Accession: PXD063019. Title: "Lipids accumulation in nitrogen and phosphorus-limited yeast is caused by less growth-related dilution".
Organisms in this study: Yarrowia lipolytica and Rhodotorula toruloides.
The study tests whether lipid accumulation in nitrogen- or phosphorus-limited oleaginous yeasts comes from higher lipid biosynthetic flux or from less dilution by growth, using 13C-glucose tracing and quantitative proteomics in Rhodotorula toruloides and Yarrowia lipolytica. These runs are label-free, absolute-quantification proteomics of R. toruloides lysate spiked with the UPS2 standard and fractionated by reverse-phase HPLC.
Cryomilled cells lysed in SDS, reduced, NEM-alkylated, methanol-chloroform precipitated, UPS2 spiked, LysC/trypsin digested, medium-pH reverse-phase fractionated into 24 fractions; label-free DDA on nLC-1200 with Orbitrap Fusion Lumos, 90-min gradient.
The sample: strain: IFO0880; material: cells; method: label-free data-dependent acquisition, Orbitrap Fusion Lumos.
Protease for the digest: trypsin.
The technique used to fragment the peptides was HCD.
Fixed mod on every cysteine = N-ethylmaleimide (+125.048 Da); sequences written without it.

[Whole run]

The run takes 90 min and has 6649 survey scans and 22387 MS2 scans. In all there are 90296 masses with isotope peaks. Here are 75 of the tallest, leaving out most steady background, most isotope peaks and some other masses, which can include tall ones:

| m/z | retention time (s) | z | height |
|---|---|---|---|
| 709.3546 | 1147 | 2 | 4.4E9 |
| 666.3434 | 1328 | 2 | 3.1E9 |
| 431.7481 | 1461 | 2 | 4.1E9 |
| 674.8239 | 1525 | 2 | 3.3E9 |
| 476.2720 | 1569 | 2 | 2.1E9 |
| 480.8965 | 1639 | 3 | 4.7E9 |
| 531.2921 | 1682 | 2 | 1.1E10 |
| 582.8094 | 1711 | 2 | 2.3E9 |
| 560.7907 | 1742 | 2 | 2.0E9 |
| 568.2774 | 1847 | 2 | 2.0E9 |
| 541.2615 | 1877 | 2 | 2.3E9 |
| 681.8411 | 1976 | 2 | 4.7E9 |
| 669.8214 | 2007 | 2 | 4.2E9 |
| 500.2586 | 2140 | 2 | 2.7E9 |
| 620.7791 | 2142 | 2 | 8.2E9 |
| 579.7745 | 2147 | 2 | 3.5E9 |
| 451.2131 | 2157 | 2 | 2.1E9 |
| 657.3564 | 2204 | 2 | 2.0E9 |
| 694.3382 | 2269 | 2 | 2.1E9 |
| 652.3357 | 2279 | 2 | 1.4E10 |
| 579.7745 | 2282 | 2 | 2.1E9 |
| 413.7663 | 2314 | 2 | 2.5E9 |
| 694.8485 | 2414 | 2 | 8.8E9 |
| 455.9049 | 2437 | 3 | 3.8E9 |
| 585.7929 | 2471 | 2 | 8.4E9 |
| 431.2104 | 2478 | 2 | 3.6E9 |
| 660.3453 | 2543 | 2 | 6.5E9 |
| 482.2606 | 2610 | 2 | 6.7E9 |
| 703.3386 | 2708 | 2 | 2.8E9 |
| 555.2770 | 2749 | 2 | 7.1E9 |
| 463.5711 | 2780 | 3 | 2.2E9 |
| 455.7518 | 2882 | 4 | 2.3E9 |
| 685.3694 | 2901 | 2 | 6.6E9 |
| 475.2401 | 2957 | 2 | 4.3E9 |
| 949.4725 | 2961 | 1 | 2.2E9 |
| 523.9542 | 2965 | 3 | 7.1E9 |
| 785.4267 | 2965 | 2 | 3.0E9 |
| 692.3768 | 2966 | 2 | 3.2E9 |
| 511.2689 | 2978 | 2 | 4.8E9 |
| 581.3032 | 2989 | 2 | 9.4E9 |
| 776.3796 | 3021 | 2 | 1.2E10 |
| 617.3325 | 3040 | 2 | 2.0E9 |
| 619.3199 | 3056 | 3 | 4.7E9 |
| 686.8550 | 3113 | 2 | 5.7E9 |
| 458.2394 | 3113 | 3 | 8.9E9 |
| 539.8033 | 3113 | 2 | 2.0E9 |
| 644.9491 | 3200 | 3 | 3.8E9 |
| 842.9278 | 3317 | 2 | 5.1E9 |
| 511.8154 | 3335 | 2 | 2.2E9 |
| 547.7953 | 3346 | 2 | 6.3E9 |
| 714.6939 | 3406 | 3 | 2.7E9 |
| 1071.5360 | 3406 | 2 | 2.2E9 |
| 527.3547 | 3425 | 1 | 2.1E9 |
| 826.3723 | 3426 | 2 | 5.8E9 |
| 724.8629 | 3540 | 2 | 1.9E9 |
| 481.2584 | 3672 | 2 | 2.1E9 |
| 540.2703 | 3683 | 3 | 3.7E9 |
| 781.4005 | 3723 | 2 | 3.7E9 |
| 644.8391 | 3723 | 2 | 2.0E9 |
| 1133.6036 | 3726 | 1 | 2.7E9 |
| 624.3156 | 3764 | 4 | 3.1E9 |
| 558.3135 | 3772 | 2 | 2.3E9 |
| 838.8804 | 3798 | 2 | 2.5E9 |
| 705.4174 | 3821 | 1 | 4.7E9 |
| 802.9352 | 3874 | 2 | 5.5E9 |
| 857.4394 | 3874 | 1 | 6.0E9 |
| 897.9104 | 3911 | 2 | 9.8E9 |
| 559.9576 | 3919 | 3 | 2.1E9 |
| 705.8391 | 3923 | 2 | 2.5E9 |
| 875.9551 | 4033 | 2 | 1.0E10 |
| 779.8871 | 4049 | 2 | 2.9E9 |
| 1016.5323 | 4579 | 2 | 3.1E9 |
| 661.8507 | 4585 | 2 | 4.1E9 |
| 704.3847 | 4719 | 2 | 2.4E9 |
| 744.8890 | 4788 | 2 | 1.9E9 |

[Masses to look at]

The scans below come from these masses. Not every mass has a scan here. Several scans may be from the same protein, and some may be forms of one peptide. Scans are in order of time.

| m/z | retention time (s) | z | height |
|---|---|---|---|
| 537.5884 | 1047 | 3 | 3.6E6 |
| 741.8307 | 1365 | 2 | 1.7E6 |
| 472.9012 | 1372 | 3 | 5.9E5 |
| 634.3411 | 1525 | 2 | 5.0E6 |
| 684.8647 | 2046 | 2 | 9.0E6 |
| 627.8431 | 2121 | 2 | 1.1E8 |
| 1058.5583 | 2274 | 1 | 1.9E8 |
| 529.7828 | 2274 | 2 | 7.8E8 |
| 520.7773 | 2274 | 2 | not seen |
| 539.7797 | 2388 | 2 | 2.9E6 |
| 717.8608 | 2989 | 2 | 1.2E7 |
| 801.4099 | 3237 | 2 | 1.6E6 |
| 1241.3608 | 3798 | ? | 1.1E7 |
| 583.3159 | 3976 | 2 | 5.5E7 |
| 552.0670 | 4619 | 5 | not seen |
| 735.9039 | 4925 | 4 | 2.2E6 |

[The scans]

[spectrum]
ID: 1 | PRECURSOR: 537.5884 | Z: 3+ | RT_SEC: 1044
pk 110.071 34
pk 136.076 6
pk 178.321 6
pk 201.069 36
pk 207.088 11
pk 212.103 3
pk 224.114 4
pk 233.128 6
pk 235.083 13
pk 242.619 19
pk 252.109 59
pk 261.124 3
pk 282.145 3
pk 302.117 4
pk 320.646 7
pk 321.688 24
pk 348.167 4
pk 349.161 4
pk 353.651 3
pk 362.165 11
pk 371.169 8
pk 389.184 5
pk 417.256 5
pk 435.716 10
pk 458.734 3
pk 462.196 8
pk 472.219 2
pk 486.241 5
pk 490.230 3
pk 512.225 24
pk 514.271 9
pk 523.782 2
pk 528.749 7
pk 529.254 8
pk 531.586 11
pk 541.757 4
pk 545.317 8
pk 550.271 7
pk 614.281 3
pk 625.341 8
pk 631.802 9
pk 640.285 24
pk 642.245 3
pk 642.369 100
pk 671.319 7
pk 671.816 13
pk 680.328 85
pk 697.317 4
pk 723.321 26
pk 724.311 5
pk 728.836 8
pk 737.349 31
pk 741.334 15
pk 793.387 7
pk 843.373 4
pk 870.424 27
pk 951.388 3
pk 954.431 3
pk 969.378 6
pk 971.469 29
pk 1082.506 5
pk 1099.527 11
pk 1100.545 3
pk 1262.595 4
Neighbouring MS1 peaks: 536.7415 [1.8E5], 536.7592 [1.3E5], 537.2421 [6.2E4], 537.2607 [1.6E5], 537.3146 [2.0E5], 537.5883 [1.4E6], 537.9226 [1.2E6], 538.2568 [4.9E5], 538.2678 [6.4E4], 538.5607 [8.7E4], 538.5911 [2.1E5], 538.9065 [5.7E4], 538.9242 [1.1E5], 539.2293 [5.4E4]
Fragment assignments:
* 417.256 = y3
* 545.317 = y4
* 642.369 = y5
* 321.688 = y5++
* 870.424 = y6
* 435.716 = y6++
* 971.469 = y7
* 486.241 = y7++
* 1099.527 = y8
* 550.271 = y8++
* 1262.595 = y9
* 631.802 = y9++
* 680.328 = y10++
* 737.349 = y11++
* 252.109 = b2
* 349.161 = b3
* 512.225 = b4
* 640.285 = b5
* 320.646 = b5++
* 741.334 = b6
* 371.169 = b6++
* 969.378 = b7
* 625.341 = y5-NH3
* 1082.506 = y8-NH3
* 541.757 = y8-NH3++
* 671.319 = y10-H2O++
* 671.816 = y10-NH3++
* 728.836 = y11-NH3++
* 235.083 = b2-NH3
* 723.321 = b6-H2O
* 724.311 = b6-NH3
* 362.165 = b6-H2O++
* 951.388 = b7-H2O
* 224.114 = a2
* 531.586 = precursor-H2O+++
* 212.103 = int(NP)
* 233.128 = int(PY-CO)
* 261.124 = int(PY)
* 389.184 = int(PYQ)
* 490.230 = int(PYQT)
* 110.071 = imm H
* 136.076 = imm Y
Best candidate: HNPYQTCPQNRK [very high, 99%]

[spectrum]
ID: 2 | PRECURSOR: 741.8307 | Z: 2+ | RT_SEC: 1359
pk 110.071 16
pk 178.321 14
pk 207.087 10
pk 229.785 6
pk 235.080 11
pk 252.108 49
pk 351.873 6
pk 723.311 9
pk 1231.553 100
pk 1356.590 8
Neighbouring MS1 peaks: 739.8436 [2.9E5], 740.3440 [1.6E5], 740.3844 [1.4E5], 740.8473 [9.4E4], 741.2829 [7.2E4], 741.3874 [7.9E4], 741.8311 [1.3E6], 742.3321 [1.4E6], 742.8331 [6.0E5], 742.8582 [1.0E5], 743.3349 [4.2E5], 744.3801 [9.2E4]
Fragment assignments:
* 1231.553 = y9
* 252.108 = b2
* 235.080 = b2-NH3
* 723.311 = b6-H2O
* 110.071 = imm H
Best candidate: HNPYQTCPQNR [low, 60%]; alternatively another sequence or form [low, 40%]

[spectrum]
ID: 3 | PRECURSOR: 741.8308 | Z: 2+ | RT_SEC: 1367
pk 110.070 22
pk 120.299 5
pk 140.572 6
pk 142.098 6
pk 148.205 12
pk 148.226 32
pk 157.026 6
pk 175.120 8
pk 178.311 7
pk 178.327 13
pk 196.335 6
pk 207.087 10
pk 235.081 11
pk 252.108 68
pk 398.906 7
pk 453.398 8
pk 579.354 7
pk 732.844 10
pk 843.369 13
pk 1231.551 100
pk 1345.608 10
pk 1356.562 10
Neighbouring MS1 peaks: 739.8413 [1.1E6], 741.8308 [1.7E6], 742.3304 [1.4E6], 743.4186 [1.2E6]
Fragment assignments:
* 175.120 = y1
* 843.369 = y6
* 1231.551 = y9
* 1345.608 = y10
* 252.108 = b2
* 235.081 = b2-NH3
* 110.070 = imm H
Best candidate: HNPYQTCPQNR [high, 90%]

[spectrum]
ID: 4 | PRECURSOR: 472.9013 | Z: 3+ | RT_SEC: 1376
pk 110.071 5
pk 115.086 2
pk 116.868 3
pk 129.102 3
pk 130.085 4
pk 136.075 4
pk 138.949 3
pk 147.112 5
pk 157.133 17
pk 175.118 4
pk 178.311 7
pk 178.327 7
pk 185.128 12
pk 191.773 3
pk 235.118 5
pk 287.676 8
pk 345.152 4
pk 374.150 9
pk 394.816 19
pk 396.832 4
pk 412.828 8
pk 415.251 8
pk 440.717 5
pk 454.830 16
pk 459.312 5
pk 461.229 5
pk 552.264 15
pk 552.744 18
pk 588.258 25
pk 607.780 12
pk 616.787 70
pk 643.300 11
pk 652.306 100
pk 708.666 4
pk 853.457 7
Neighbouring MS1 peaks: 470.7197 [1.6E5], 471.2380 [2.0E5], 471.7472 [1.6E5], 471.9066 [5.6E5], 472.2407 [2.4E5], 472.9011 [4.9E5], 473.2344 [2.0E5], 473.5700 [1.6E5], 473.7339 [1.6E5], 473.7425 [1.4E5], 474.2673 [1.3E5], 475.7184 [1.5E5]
Fragment assignments:
* 147.112 = y1
* 459.312 = y3
* 287.676 = y4++
* 552.264 = y8++
* 616.787 = y9++
* 652.306 = y10++
* 185.128 = b2
* 129.102 = y1-H2O
* 130.085 = y1-NH3
* 607.780 = y9-H2O++
* 643.300 = y10-H2O++
* 157.133 = a2
Best candidate: IAEVCSDDRRK [high, 95%]

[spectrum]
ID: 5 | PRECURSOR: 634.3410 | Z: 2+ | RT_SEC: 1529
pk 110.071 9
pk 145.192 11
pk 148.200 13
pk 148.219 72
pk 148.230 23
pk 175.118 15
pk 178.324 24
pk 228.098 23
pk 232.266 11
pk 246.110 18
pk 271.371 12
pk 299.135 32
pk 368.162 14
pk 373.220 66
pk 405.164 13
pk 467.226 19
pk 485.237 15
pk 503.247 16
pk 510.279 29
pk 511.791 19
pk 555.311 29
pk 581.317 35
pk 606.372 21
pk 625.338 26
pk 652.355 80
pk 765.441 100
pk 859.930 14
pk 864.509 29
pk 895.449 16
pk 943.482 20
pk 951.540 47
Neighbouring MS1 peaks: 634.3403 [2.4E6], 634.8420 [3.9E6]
Fragment assignments:
* 175.118 = y1
* 373.220 = y3
* 510.279 = y4
* 581.317 = y5
* 652.355 = y6
* 765.441 = y7
* 864.509 = y8
* 951.540 = y9
* 511.791 = y10++
* 555.311 = y11++
* 246.110 = b3
* 503.247 = b6
* 228.098 = b3-H2O
* 299.135 = b4-H2O
* 485.237 = b6-H2O
* 625.338 = precursor-H2O++
* 110.071 = imm H
Best candidate: TGSASVLAAHPTR [very high, 99%]

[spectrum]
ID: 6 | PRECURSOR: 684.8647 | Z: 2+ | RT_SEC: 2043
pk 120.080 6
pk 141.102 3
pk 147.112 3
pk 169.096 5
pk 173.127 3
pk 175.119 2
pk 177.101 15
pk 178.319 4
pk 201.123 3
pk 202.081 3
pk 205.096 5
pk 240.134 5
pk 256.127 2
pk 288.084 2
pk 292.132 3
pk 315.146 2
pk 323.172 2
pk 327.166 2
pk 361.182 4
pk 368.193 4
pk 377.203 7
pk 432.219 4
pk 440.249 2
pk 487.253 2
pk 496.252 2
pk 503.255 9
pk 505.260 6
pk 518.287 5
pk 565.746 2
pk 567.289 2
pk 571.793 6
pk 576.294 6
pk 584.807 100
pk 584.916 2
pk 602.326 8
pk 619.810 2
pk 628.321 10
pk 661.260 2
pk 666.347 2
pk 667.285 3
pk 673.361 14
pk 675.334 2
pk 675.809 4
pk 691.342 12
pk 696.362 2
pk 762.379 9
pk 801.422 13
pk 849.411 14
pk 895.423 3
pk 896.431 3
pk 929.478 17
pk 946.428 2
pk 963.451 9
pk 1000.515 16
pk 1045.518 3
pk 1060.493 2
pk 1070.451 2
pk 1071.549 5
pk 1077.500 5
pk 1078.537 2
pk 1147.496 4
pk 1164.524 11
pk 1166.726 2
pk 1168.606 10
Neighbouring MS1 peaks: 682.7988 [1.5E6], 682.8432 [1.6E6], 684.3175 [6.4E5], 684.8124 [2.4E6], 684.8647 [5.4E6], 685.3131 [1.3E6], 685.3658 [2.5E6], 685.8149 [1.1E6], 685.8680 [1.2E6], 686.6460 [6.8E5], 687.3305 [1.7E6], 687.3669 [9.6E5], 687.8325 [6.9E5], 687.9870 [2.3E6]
Fragment assignments:
* 361.182 = y3
* 432.219 = y4
* 503.255 = y5
* 602.326 = y6
* 673.361 = y7
* 801.422 = y8
* 929.478 = y9
* 1000.515 = y10
* 1071.549 = y11
* 1168.606 = y12
* 584.807 = y12++
* 628.321 = y13++
* 201.123 = b2
* 440.249 = b5
* 696.362 = b7
* 576.294 = y12-NH3++
* 619.810 = y13-NH3++
* 173.127 = a2
* 141.102 = int(PA-CO)
* 169.096 = int(PA)
* 240.134 = int(PAA)
* 256.127 = int(SPA)
* 327.166 = int(SPAA)
* 368.193 = int(PAAQ)
* 496.252 = int(PAAQQ)
* 567.289 = int(PAAQQA)
Best candidate: ISPAAQQAVAAARN(deam) [very high, 99%]

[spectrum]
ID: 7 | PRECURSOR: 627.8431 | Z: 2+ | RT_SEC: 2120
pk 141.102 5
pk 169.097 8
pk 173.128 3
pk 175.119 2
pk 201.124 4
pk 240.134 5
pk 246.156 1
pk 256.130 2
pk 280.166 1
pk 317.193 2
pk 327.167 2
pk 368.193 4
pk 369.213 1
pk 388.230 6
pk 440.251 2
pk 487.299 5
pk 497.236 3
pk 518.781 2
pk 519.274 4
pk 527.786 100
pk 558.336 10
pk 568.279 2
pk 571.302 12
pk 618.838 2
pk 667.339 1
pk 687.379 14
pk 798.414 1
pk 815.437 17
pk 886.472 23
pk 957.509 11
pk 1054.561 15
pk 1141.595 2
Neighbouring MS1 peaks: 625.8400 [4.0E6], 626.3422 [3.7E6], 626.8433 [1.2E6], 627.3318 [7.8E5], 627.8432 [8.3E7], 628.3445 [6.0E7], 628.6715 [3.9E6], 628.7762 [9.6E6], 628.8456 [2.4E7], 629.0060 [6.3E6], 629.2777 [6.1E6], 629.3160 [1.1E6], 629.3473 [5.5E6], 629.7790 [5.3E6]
Relative to scan 6, this peptide measures about 114.04 Da lighter. Shared peaks include scan 6's b2 and b5. Shifted by that mass: that scan's y8 to 687.379 (y7 here), y9 to 815.437 (y8 here), y10 to 886.472 (y9 here), y11 to 957.509 (y10 here), y12 to 1054.561 (y11 here).
Fragment assignments:
* 175.119 = y1
* 246.156 = y2
* 317.193 = y3
* 388.230 = y4
* 487.299 = y5
* 558.336 = y6
* 687.379 = y7
* 815.437 = y8
* 886.472 = y9
* 957.509 = y10
* 1054.561 = y11
* 527.786 = y11++
* 1141.595 = y12
* 571.302 = y12++
* 201.124 = b2
* 369.213 = b4
* 440.251 = b5
* 798.414 = y8-NH3
* 519.274 = y11-NH3++
* 280.166 = b3-H2O
* 173.128 = a2
* 618.838 = precursor-H2O++
* 141.102 = int(PA-CO)
* 169.097 = int(PA)
* 240.134 = int(PAA)
* 256.130 = int(SPA)
* 327.167 = int(SPAA)
* 368.193 = int(PAAQ)
* 497.236 = int(PAAQQ(deam))
Best candidate: ISPAAQQ(deam)AVAAAR [very high, 98%]

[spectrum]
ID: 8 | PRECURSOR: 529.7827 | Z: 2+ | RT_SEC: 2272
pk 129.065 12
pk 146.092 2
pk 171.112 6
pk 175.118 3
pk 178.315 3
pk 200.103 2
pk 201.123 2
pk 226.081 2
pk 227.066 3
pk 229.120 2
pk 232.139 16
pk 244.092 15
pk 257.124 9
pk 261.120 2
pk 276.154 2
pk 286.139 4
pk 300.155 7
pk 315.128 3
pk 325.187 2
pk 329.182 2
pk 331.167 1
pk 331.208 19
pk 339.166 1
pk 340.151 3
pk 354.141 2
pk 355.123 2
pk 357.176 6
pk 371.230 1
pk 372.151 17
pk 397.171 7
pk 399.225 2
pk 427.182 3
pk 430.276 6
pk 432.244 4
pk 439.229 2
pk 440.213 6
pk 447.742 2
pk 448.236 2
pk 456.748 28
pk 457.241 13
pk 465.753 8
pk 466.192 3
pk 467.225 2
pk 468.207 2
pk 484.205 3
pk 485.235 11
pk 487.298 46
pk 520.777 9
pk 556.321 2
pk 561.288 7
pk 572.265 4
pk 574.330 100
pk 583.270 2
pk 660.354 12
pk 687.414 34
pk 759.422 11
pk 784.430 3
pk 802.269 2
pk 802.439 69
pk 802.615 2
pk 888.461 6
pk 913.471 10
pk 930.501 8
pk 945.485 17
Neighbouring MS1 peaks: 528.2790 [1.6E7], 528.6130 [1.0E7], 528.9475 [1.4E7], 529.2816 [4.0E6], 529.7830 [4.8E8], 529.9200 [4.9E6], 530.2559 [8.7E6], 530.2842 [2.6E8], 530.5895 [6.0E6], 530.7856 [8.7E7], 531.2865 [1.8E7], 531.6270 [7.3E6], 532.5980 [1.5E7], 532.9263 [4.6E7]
Fragment assignments:
* 175.118 = y1
* 232.139 = y2
* 331.208 = y3
* 430.276 = y4
* 487.298 = y5
* 574.330 = y6
* 687.414 = y7
* 802.439 = y8
* 930.501 = y9
* 465.753 = y9++
* 129.065 = b2
* 257.124 = b3
* 372.151 = b4
* 485.235 = b5
* 572.265 = b6
* 556.321 = y6-H2O
* 784.430 = y8-H2O
* 913.471 = y9-NH3
* 456.748 = y9-H2O++
* 457.241 = y9-NH3++
* 354.141 = b4-H2O
* 355.123 = b4-NH3
* 467.225 = b5-H2O
* 468.207 = b5-NH3
* 520.777 = precursor-H2O++
* 200.103 = int(AQ)
* 201.123 = int(LS)
* 229.120 = int(DL)
* 244.092 = int(QD)
* 315.128 = int(AQD)
* 357.176 = int(QDL)
Best candidate: GAQDLSGVVGR [very high, 99%]

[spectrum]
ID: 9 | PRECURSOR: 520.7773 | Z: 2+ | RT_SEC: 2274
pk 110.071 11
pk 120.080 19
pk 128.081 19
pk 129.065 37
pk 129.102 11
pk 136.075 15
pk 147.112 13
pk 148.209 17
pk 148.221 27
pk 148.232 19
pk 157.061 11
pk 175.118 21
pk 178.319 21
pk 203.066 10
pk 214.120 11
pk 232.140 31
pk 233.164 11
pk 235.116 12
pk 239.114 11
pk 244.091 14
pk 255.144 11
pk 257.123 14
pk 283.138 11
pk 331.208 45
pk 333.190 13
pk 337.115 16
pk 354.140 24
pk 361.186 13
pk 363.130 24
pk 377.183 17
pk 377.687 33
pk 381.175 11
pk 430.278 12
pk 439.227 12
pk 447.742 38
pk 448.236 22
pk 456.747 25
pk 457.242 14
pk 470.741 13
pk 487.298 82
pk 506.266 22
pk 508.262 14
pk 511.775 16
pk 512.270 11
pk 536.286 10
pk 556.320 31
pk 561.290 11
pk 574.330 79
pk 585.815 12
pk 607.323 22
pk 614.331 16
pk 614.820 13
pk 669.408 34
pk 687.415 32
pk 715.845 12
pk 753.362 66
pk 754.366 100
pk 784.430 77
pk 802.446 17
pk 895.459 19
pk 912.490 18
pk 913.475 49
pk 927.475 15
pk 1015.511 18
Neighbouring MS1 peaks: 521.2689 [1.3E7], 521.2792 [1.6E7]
Relative to scan 8, the neutral mass is about 18.01 Da lighter. Recurring here: scan 8's b3, y1, y2, y3, y4, y5, y6 and y7. Moved by the same mass, divided by the ion's charge: that scan's b4 to 354.140, y8 to 784.430, y9 to 912.490, y9++ to 456.747.
Fragment assignments:
* 175.118 = y1
* 232.140 = y2
* 331.208 = y3
* 430.278 = y4
* 487.298 = y5
* 574.330 = y6
* 687.415 = y7
* 784.430 = y8
* 912.490 = y9
* 456.747 = y9++
* 129.065 = b2
* 257.123 = b3
* 354.140 = b4
* 556.320 = y6-H2O
* 669.408 = y7-H2O
* 895.459 = y9-NH3
* 447.742 = y9-H2O++
* 448.236 = y9-NH3++
* 239.114 = b3-H2O
* 337.115 = b4-NH3
* 511.775 = precursor-H2O++
Best candidate: GAQD(-h2o)LSGVVGR [high, 90%]

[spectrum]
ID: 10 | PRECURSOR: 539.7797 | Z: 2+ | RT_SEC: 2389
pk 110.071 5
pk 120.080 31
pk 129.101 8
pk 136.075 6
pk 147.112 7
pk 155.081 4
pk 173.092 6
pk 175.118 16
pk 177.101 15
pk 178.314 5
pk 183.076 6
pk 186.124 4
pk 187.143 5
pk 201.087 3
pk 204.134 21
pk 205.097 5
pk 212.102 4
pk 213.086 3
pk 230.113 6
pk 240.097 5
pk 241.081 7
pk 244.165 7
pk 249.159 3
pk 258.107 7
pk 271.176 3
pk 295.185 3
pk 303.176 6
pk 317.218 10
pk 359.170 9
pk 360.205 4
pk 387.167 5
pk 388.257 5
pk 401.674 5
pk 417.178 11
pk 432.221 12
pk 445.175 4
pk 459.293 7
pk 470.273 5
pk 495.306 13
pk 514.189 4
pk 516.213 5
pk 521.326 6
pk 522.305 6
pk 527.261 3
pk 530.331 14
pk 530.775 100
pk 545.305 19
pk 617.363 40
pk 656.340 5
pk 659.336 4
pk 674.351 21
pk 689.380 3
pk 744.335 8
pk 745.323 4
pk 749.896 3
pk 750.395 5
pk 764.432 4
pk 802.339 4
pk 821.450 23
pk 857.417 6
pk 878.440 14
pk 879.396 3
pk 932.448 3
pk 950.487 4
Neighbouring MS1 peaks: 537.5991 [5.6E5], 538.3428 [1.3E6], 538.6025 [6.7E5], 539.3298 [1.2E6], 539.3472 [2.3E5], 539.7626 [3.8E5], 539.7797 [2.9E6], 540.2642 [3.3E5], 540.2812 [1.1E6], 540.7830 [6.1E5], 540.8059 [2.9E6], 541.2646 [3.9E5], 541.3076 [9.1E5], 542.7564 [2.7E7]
Fragment assignments:
* 147.112 = y1
* 204.134 = y2
* 317.218 = y3
* 388.257 = y4
* 459.293 = y5
* 530.331 = y6
* 617.363 = y7
* 764.432 = y8
* 821.450 = y9
* 950.487 = y10
* 258.107 = b2
* 932.448 = b10
* 129.101 = y1-H2O
* 186.124 = y2-H2O
* 240.097 = b2-H2O
* 241.081 = b2-NH3
* 445.175 = b4-NH3
* 744.335 = b8-H2O
* 745.323 = b8-NH3
* 857.417 = b9-H2O
* 230.113 = a2
* 530.775 = precursor-H2O++
* 177.101 = int(GF-CO)
* 205.097 = int(GF)
* 120.080 = imm F
Best candidate: QEGFSAAAIGK [very high, 99%]
Probable co-eluting peptide: EAGFELEQR (2+, m/z 539.76): y1 175.118, b2 201.087, y2 303.176, y3 432.221, y4 545.305, y5 674.351, y7 878.440

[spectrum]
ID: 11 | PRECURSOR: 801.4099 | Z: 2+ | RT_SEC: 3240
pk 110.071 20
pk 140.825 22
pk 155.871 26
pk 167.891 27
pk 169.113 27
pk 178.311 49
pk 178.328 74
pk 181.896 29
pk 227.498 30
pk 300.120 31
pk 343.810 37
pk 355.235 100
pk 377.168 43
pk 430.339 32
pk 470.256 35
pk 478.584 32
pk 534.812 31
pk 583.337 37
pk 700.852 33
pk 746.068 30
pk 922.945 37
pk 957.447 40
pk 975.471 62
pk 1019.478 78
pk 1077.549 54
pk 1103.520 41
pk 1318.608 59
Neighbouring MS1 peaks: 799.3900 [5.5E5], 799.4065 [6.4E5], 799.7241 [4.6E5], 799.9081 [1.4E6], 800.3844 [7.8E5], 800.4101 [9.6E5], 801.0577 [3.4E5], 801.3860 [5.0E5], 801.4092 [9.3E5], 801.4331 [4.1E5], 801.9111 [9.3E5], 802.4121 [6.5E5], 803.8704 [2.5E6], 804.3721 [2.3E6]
Fragment assignments:
* 1019.478 = y9
* 1318.608 = y12
* 355.235 = b4
* 470.256 = b5
* 583.337 = b6
Best candidate: VAIADLSDQALENSR [high, 90%]

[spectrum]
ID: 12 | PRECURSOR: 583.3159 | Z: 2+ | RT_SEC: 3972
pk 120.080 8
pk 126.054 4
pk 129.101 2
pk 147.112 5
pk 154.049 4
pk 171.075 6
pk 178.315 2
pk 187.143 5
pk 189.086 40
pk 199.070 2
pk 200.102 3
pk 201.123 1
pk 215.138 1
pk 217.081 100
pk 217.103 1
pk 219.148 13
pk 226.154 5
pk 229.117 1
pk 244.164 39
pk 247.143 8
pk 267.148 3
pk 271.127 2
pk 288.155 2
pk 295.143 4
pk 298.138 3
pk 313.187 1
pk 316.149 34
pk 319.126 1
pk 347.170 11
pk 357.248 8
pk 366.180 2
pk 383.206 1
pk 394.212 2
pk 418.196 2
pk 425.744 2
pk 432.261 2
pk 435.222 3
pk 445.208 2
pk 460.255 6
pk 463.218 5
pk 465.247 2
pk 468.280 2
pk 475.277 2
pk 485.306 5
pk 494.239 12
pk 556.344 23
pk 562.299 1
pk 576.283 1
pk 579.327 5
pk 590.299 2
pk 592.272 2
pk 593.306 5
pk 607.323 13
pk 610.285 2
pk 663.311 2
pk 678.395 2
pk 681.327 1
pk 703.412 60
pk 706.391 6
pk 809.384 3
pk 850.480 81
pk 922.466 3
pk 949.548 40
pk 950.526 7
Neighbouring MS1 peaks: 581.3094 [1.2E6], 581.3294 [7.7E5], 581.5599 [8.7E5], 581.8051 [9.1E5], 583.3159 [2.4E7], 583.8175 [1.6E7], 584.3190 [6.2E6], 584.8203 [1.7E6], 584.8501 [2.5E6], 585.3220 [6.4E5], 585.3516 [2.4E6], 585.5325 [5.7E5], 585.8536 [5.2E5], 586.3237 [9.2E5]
Fragment assignments:
* 147.112 = y1
* 244.164 = y2
* 357.248 = y3
* 485.306 = y4
* 556.344 = y5
* 703.412 = y6
* 850.480 = y7
* 425.744 = y7++
* 949.548 = y8
* 475.277 = y8++
* 217.081 = b2
* 316.149 = b3
* 463.218 = b4
* 610.285 = b5
* 681.327 = b6
* 809.384 = b7
* 922.466 = b8
* 129.101 = y1-H2O
* 226.154 = y2-H2O
* 468.280 = y4-NH3
* 199.070 = b2-H2O
* 298.138 = b3-H2O
* 445.208 = b4-H2O
* 592.272 = b5-H2O
* 663.311 = b6-H2O
* 189.086 = a2
* 288.155 = a3
* 435.222 = a4
* 200.102 = int(AQ)
* 201.123 = int(EV-CO)
* 219.148 = int(VF-CO)
* 229.117 = int(EV)
* 247.143 = int(VF)
* 267.148 = int(FF-CO)
* 295.143 = int(FF)
* 313.187 = int(AQI)
* 347.170 = int(FAQ)
* 366.180 = int(FFA)
* 394.212 = int(VFF)
* 460.255 = int(FAQI)
* 465.247 = int(VFFA)
* 494.239 = int(FFAQ)
* 120.080 = imm F
Best candidate: SEVFFAQIPK [very high, 99%]

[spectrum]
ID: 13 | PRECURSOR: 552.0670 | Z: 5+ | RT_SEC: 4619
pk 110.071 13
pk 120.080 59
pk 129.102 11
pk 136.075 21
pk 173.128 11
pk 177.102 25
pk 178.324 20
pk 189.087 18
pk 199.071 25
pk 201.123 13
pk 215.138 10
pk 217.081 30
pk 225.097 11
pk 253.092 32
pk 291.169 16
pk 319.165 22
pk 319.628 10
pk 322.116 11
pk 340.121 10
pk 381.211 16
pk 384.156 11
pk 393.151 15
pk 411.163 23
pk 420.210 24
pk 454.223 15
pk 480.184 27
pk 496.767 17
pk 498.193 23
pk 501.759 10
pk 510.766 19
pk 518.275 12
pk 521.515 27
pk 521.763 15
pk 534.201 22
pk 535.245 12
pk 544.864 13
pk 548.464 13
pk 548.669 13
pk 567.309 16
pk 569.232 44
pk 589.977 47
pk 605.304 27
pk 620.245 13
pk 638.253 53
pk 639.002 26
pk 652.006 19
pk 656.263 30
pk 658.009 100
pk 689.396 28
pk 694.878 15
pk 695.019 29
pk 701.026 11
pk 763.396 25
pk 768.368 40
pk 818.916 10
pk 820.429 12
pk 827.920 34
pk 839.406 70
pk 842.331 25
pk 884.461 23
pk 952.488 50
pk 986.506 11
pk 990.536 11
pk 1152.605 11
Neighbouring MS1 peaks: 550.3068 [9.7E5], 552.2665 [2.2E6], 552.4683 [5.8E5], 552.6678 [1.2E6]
Fragment assignments:
* 381.211 = y3
* 518.275 = y4
* 605.304 = y5
* 768.368 = y6
* 839.406 = y7
* 420.210 = y7++
* 952.488 = y8
* 1152.605 = y10
* 694.878 = y12++
* 763.396 = y13++
* 827.920 = y14++
* 884.461 = y15++
* 589.977 = y15+++
* 639.002 = y16+++
* 986.506 = y17++
* 658.009 = y17+++
* 701.026 = y18+++
* 253.092 = b2
* 340.121 = b3
* 411.163 = b4
* 498.193 = b5
* 569.232 = b6
* 656.263 = b7
* 842.331 = b9
* 129.102 = y1-H2O
* 818.916 = y14-H2O++
* 322.116 = b3-H2O
* 480.184 = b5-H2O
* 638.253 = b7-H2O
* 319.628 = b7-H2O++
* 384.156 = b8-H2O++
* 225.097 = a2
* 548.464 = precursor-H2O^5
* 548.669 = precursor-NH3^5
* 173.128 = int(SL-CO)
* 189.087 = int(SE-CO)
* 199.071 = int(SE-H2O)
* 201.123 = int(SL)
* 217.081 = int(SE)
* 110.071 = imm H
* 120.080 = imm F
* 136.075 = imm Y
Best candidate: DHSASASEGFLEHVHSLLAYSHSFK [very high, 99%]

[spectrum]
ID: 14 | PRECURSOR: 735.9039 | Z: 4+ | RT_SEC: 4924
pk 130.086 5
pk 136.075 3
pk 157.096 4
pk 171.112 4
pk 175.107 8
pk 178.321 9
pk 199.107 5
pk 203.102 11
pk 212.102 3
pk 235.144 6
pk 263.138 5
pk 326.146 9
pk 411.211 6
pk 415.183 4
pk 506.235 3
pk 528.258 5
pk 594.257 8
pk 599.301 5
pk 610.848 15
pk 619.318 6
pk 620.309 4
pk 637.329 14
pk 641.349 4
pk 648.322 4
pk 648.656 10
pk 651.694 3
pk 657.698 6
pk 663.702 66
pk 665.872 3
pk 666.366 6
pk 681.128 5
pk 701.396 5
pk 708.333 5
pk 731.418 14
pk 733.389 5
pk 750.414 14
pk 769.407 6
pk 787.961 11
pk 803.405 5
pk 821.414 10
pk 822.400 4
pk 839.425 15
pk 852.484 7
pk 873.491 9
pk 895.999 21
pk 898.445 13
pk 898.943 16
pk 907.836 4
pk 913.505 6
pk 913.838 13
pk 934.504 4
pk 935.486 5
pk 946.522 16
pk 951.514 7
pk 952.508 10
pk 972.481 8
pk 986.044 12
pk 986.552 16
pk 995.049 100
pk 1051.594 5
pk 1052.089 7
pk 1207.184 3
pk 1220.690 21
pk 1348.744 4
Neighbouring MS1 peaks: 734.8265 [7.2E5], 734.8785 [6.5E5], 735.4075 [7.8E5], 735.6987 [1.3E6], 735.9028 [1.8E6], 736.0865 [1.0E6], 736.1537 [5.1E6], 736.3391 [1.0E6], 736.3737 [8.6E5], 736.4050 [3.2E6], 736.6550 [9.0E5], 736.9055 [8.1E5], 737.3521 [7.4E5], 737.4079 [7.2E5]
Fragment assignments:
* 873.491 = y7
* 1220.690 = y10
* 610.848 = y10++
* 1348.744 = y11
* 731.418 = y12++
* 787.961 = y13++
* 852.484 = y14++
* 895.999 = y15++
* 946.522 = y16++
* 995.049 = y17++
* 663.702 = y17+++
* 1051.594 = y18++
* 701.396 = y18+++
* 1207.184 = y21++
* 913.505 = y24+++
* 203.102 = b2
* 839.425 = b8
* 952.508 = b9
* 665.872 = y11-H2O++
* 666.366 = y11-NH3++
* 986.044 = y17-H2O++
* 708.333 = b7-H2O
* 821.414 = b8-H2O
* 822.400 = b8-NH3
* 934.504 = b9-H2O
* 935.486 = b9-NH3
* 175.107 = a2
* 171.112 = int(TP-CO)
* 199.107 = int(TP)
* 212.102 = int(PN)
* 326.146 = int(PNN)
* 415.183 = int(PTSE)
* 637.329 = int(PNNPTL)
* 641.349 = int(PTSELL)
* 913.838 = y24+++ isotope
* 986.552 = y17-H2O++ isotope
* 1052.089 = y18++ isotope
Best candidate: TTPNNPTLIPTSELLQPHISHTFLIR [high, 90%]

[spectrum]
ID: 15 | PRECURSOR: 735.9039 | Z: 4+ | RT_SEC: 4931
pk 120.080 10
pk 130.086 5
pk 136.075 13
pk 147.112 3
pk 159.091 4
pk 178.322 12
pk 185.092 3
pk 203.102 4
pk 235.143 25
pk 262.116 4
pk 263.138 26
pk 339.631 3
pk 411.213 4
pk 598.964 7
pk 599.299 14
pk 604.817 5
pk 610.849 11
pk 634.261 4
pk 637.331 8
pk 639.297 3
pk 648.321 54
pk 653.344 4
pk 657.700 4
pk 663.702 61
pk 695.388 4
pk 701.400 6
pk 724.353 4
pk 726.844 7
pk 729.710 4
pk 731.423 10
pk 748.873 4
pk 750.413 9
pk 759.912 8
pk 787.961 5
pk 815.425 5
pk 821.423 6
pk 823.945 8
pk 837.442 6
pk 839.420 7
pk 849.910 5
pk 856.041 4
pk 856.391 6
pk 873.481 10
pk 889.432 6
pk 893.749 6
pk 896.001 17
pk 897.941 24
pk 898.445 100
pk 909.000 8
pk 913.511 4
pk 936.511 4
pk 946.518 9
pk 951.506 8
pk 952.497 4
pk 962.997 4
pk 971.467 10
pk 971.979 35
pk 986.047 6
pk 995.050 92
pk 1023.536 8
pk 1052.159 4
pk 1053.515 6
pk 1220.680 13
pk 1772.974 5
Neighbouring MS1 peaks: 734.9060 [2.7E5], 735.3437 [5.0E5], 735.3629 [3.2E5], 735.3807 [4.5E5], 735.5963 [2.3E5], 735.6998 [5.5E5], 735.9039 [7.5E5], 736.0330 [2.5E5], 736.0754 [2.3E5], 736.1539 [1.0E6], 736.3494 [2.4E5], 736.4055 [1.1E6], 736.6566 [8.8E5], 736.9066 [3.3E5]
The same precursor as scan 14 and at about the same time. Shared peaks include scan 14's y12++, y13++, y15++, y16++, y17++, y17+++, y18+++ and y24+++.
Fragment assignments:
* 873.481 = y7
* 1220.680 = y10
* 610.849 = y10++
* 731.423 = y12++
* 787.961 = y13++
* 896.001 = y15++
* 946.518 = y16++
* 995.050 = y17++
* 663.702 = y17+++
* 701.400 = y18+++
* 913.511 = y24+++
* 203.102 = b2
* 839.420 = b8
* 952.497 = b9
* 1772.974 = y15-H2O
* 986.047 = y17-H2O++
* 185.092 = b2-H2O
* 821.423 = b8-H2O
* 637.331 = int(PNNPTL)
* 120.080 = imm F
Best candidate: TTPNNPTLIPTSELLQPHISHTFLIR [high, 90%]
Probable co-eluting peptide: VYFPSDANTSVSVIAHCLR (3+, m/z 735.36): b2 263.138, y5 724.353, y6 837.442, y7 936.511, y8 1023.536

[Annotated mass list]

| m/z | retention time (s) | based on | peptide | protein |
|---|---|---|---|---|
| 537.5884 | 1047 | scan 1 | HNPYQTCPQNRK | BY PROTMAP: gi|472587963|gb|EMS25459.1| alpha 1,2-mannosyltransferase, glycosyltransferase family 15 protein [Rhodosporidium toruloides NP11] gi|647401534|emb|CDR47845.1| RHTO0S15e02674g1_1 [Rhodos... (A0A0K3CGV9) |
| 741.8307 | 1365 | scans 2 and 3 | HNPYQTCPQNR | BY PROTMAP: gi|472587963|gb|EMS25459.1| alpha 1,2-mannosyltransferase, glycosyltransferase family 15 protein [Rhodosporidium toruloides NP11] gi|647401534|emb|CDR47845.1| RHTO0S15e02674g1_1 [Rhodos... (A0A0K3CGV9) |
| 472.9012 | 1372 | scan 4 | IAEVCSDDRRK | 3-hydroxyacyl-CoA dehydrogenase (A0A0K3CQL1) |
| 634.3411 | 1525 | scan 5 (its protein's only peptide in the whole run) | TGSASVLAAHPTR | DUF202 domain-containing protein (A0A2T0A1H2) (rests on one peptide) |
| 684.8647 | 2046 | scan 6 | ISPAAQQAVAAARN(deam) | 40S ribosomal protein S26 (A0A0K3CG32) |
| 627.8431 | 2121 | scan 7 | ISPAAQQ(deam)AVAAAR | 40S ribosomal protein S26 (A0A0K3CG32) |
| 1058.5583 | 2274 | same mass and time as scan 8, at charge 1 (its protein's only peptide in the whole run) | GAQDLSGVVGR | BY PROTMAP: gi|342320993|gb|EGU12931.1| Shy11 [Rhodotorula glutinis ATCC 204091] (A0A0K3CB94) (rests on one peptide) |
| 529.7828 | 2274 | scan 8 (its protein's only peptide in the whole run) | GAQDLSGVVGR | BY PROTMAP: gi|342320993|gb|EGU12931.1| Shy11 [Rhodotorula glutinis ATCC 204091] (A0A0K3CB94) (rests on one peptide) |
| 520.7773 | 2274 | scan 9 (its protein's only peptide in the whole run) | GAQD(-h2o)LSGVVGR | BY PROTMAP: gi|342320993|gb|EGU12931.1| Shy11 [Rhodotorula glutinis ATCC 204091] (A0A0K3CB94) (rests on one peptide) |
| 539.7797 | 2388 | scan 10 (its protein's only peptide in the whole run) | QEGFSAAAIGK | Proteophosphoglycan ppg4 (A0A0K3CQ24) (rests on one peptide) |
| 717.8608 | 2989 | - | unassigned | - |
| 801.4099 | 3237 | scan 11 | VAIADLSDQALENSR | 3-hydroxyacyl-CoA dehydrogenase (A0A0K3CQL1) |
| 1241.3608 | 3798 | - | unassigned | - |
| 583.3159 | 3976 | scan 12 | SEVFFAQIPK | BY PROTMAP: gi|472587963|gb|EMS25459.1| alpha 1,2-mannosyltransferase, glycosyltransferase family 15 protein [Rhodosporidium toruloides NP11] gi|647401534|emb|CDR47845.1| RHTO0S15e02674g1_1 [Rhodos... (A0A0K3CGV9) |
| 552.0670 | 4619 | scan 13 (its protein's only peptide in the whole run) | DHSASASEGFLEHVHSLLAYSHSFK | Sorting nexin-4 (A0A0K3C777) (rests on one peptide) |
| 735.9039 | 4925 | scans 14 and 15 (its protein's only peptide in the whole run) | TTPNNPTLIPTSELLQPHISHTFLIR | P-loop containing nucleoside triphosphate hydrolase protein (A0A0K3C5Z9) (rests on one peptide) |

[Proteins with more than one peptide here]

- Scans 1, 3 and 12: 3 peptides of BY PROTMAP: gi|472587963|gb|EMS25459.1| alpha 1,2-mannosyltransferase, glycosyltransferase family 15 protein [Rhodosporidium toruloides NP11] gi|647401534|emb|CDR47845.1| RHTO0S15e02674g1_1 [Rhodos... (FGENESH: predicted gene_7.424, A0A0K3CGV9). These scans cover residues 224-233 and 440-451 of its 483 residues. Scan 2 may belong here too.
- Scans 4 and 11: 2 peptides of 3-hydroxyacyl-CoA dehydrogenase (FGENESH: predicted gene_15.129, A0A0K3CQL1). These scans cover residues 55-69 and 158-168 of its 324 residues.
- Scans 6 and 7: 2 peptides of 40S ribosomal protein S26 (FGENESH: predicted gene_6.258, A0A0K3CG32). These scans cover residues 151-164 of its 164 residues.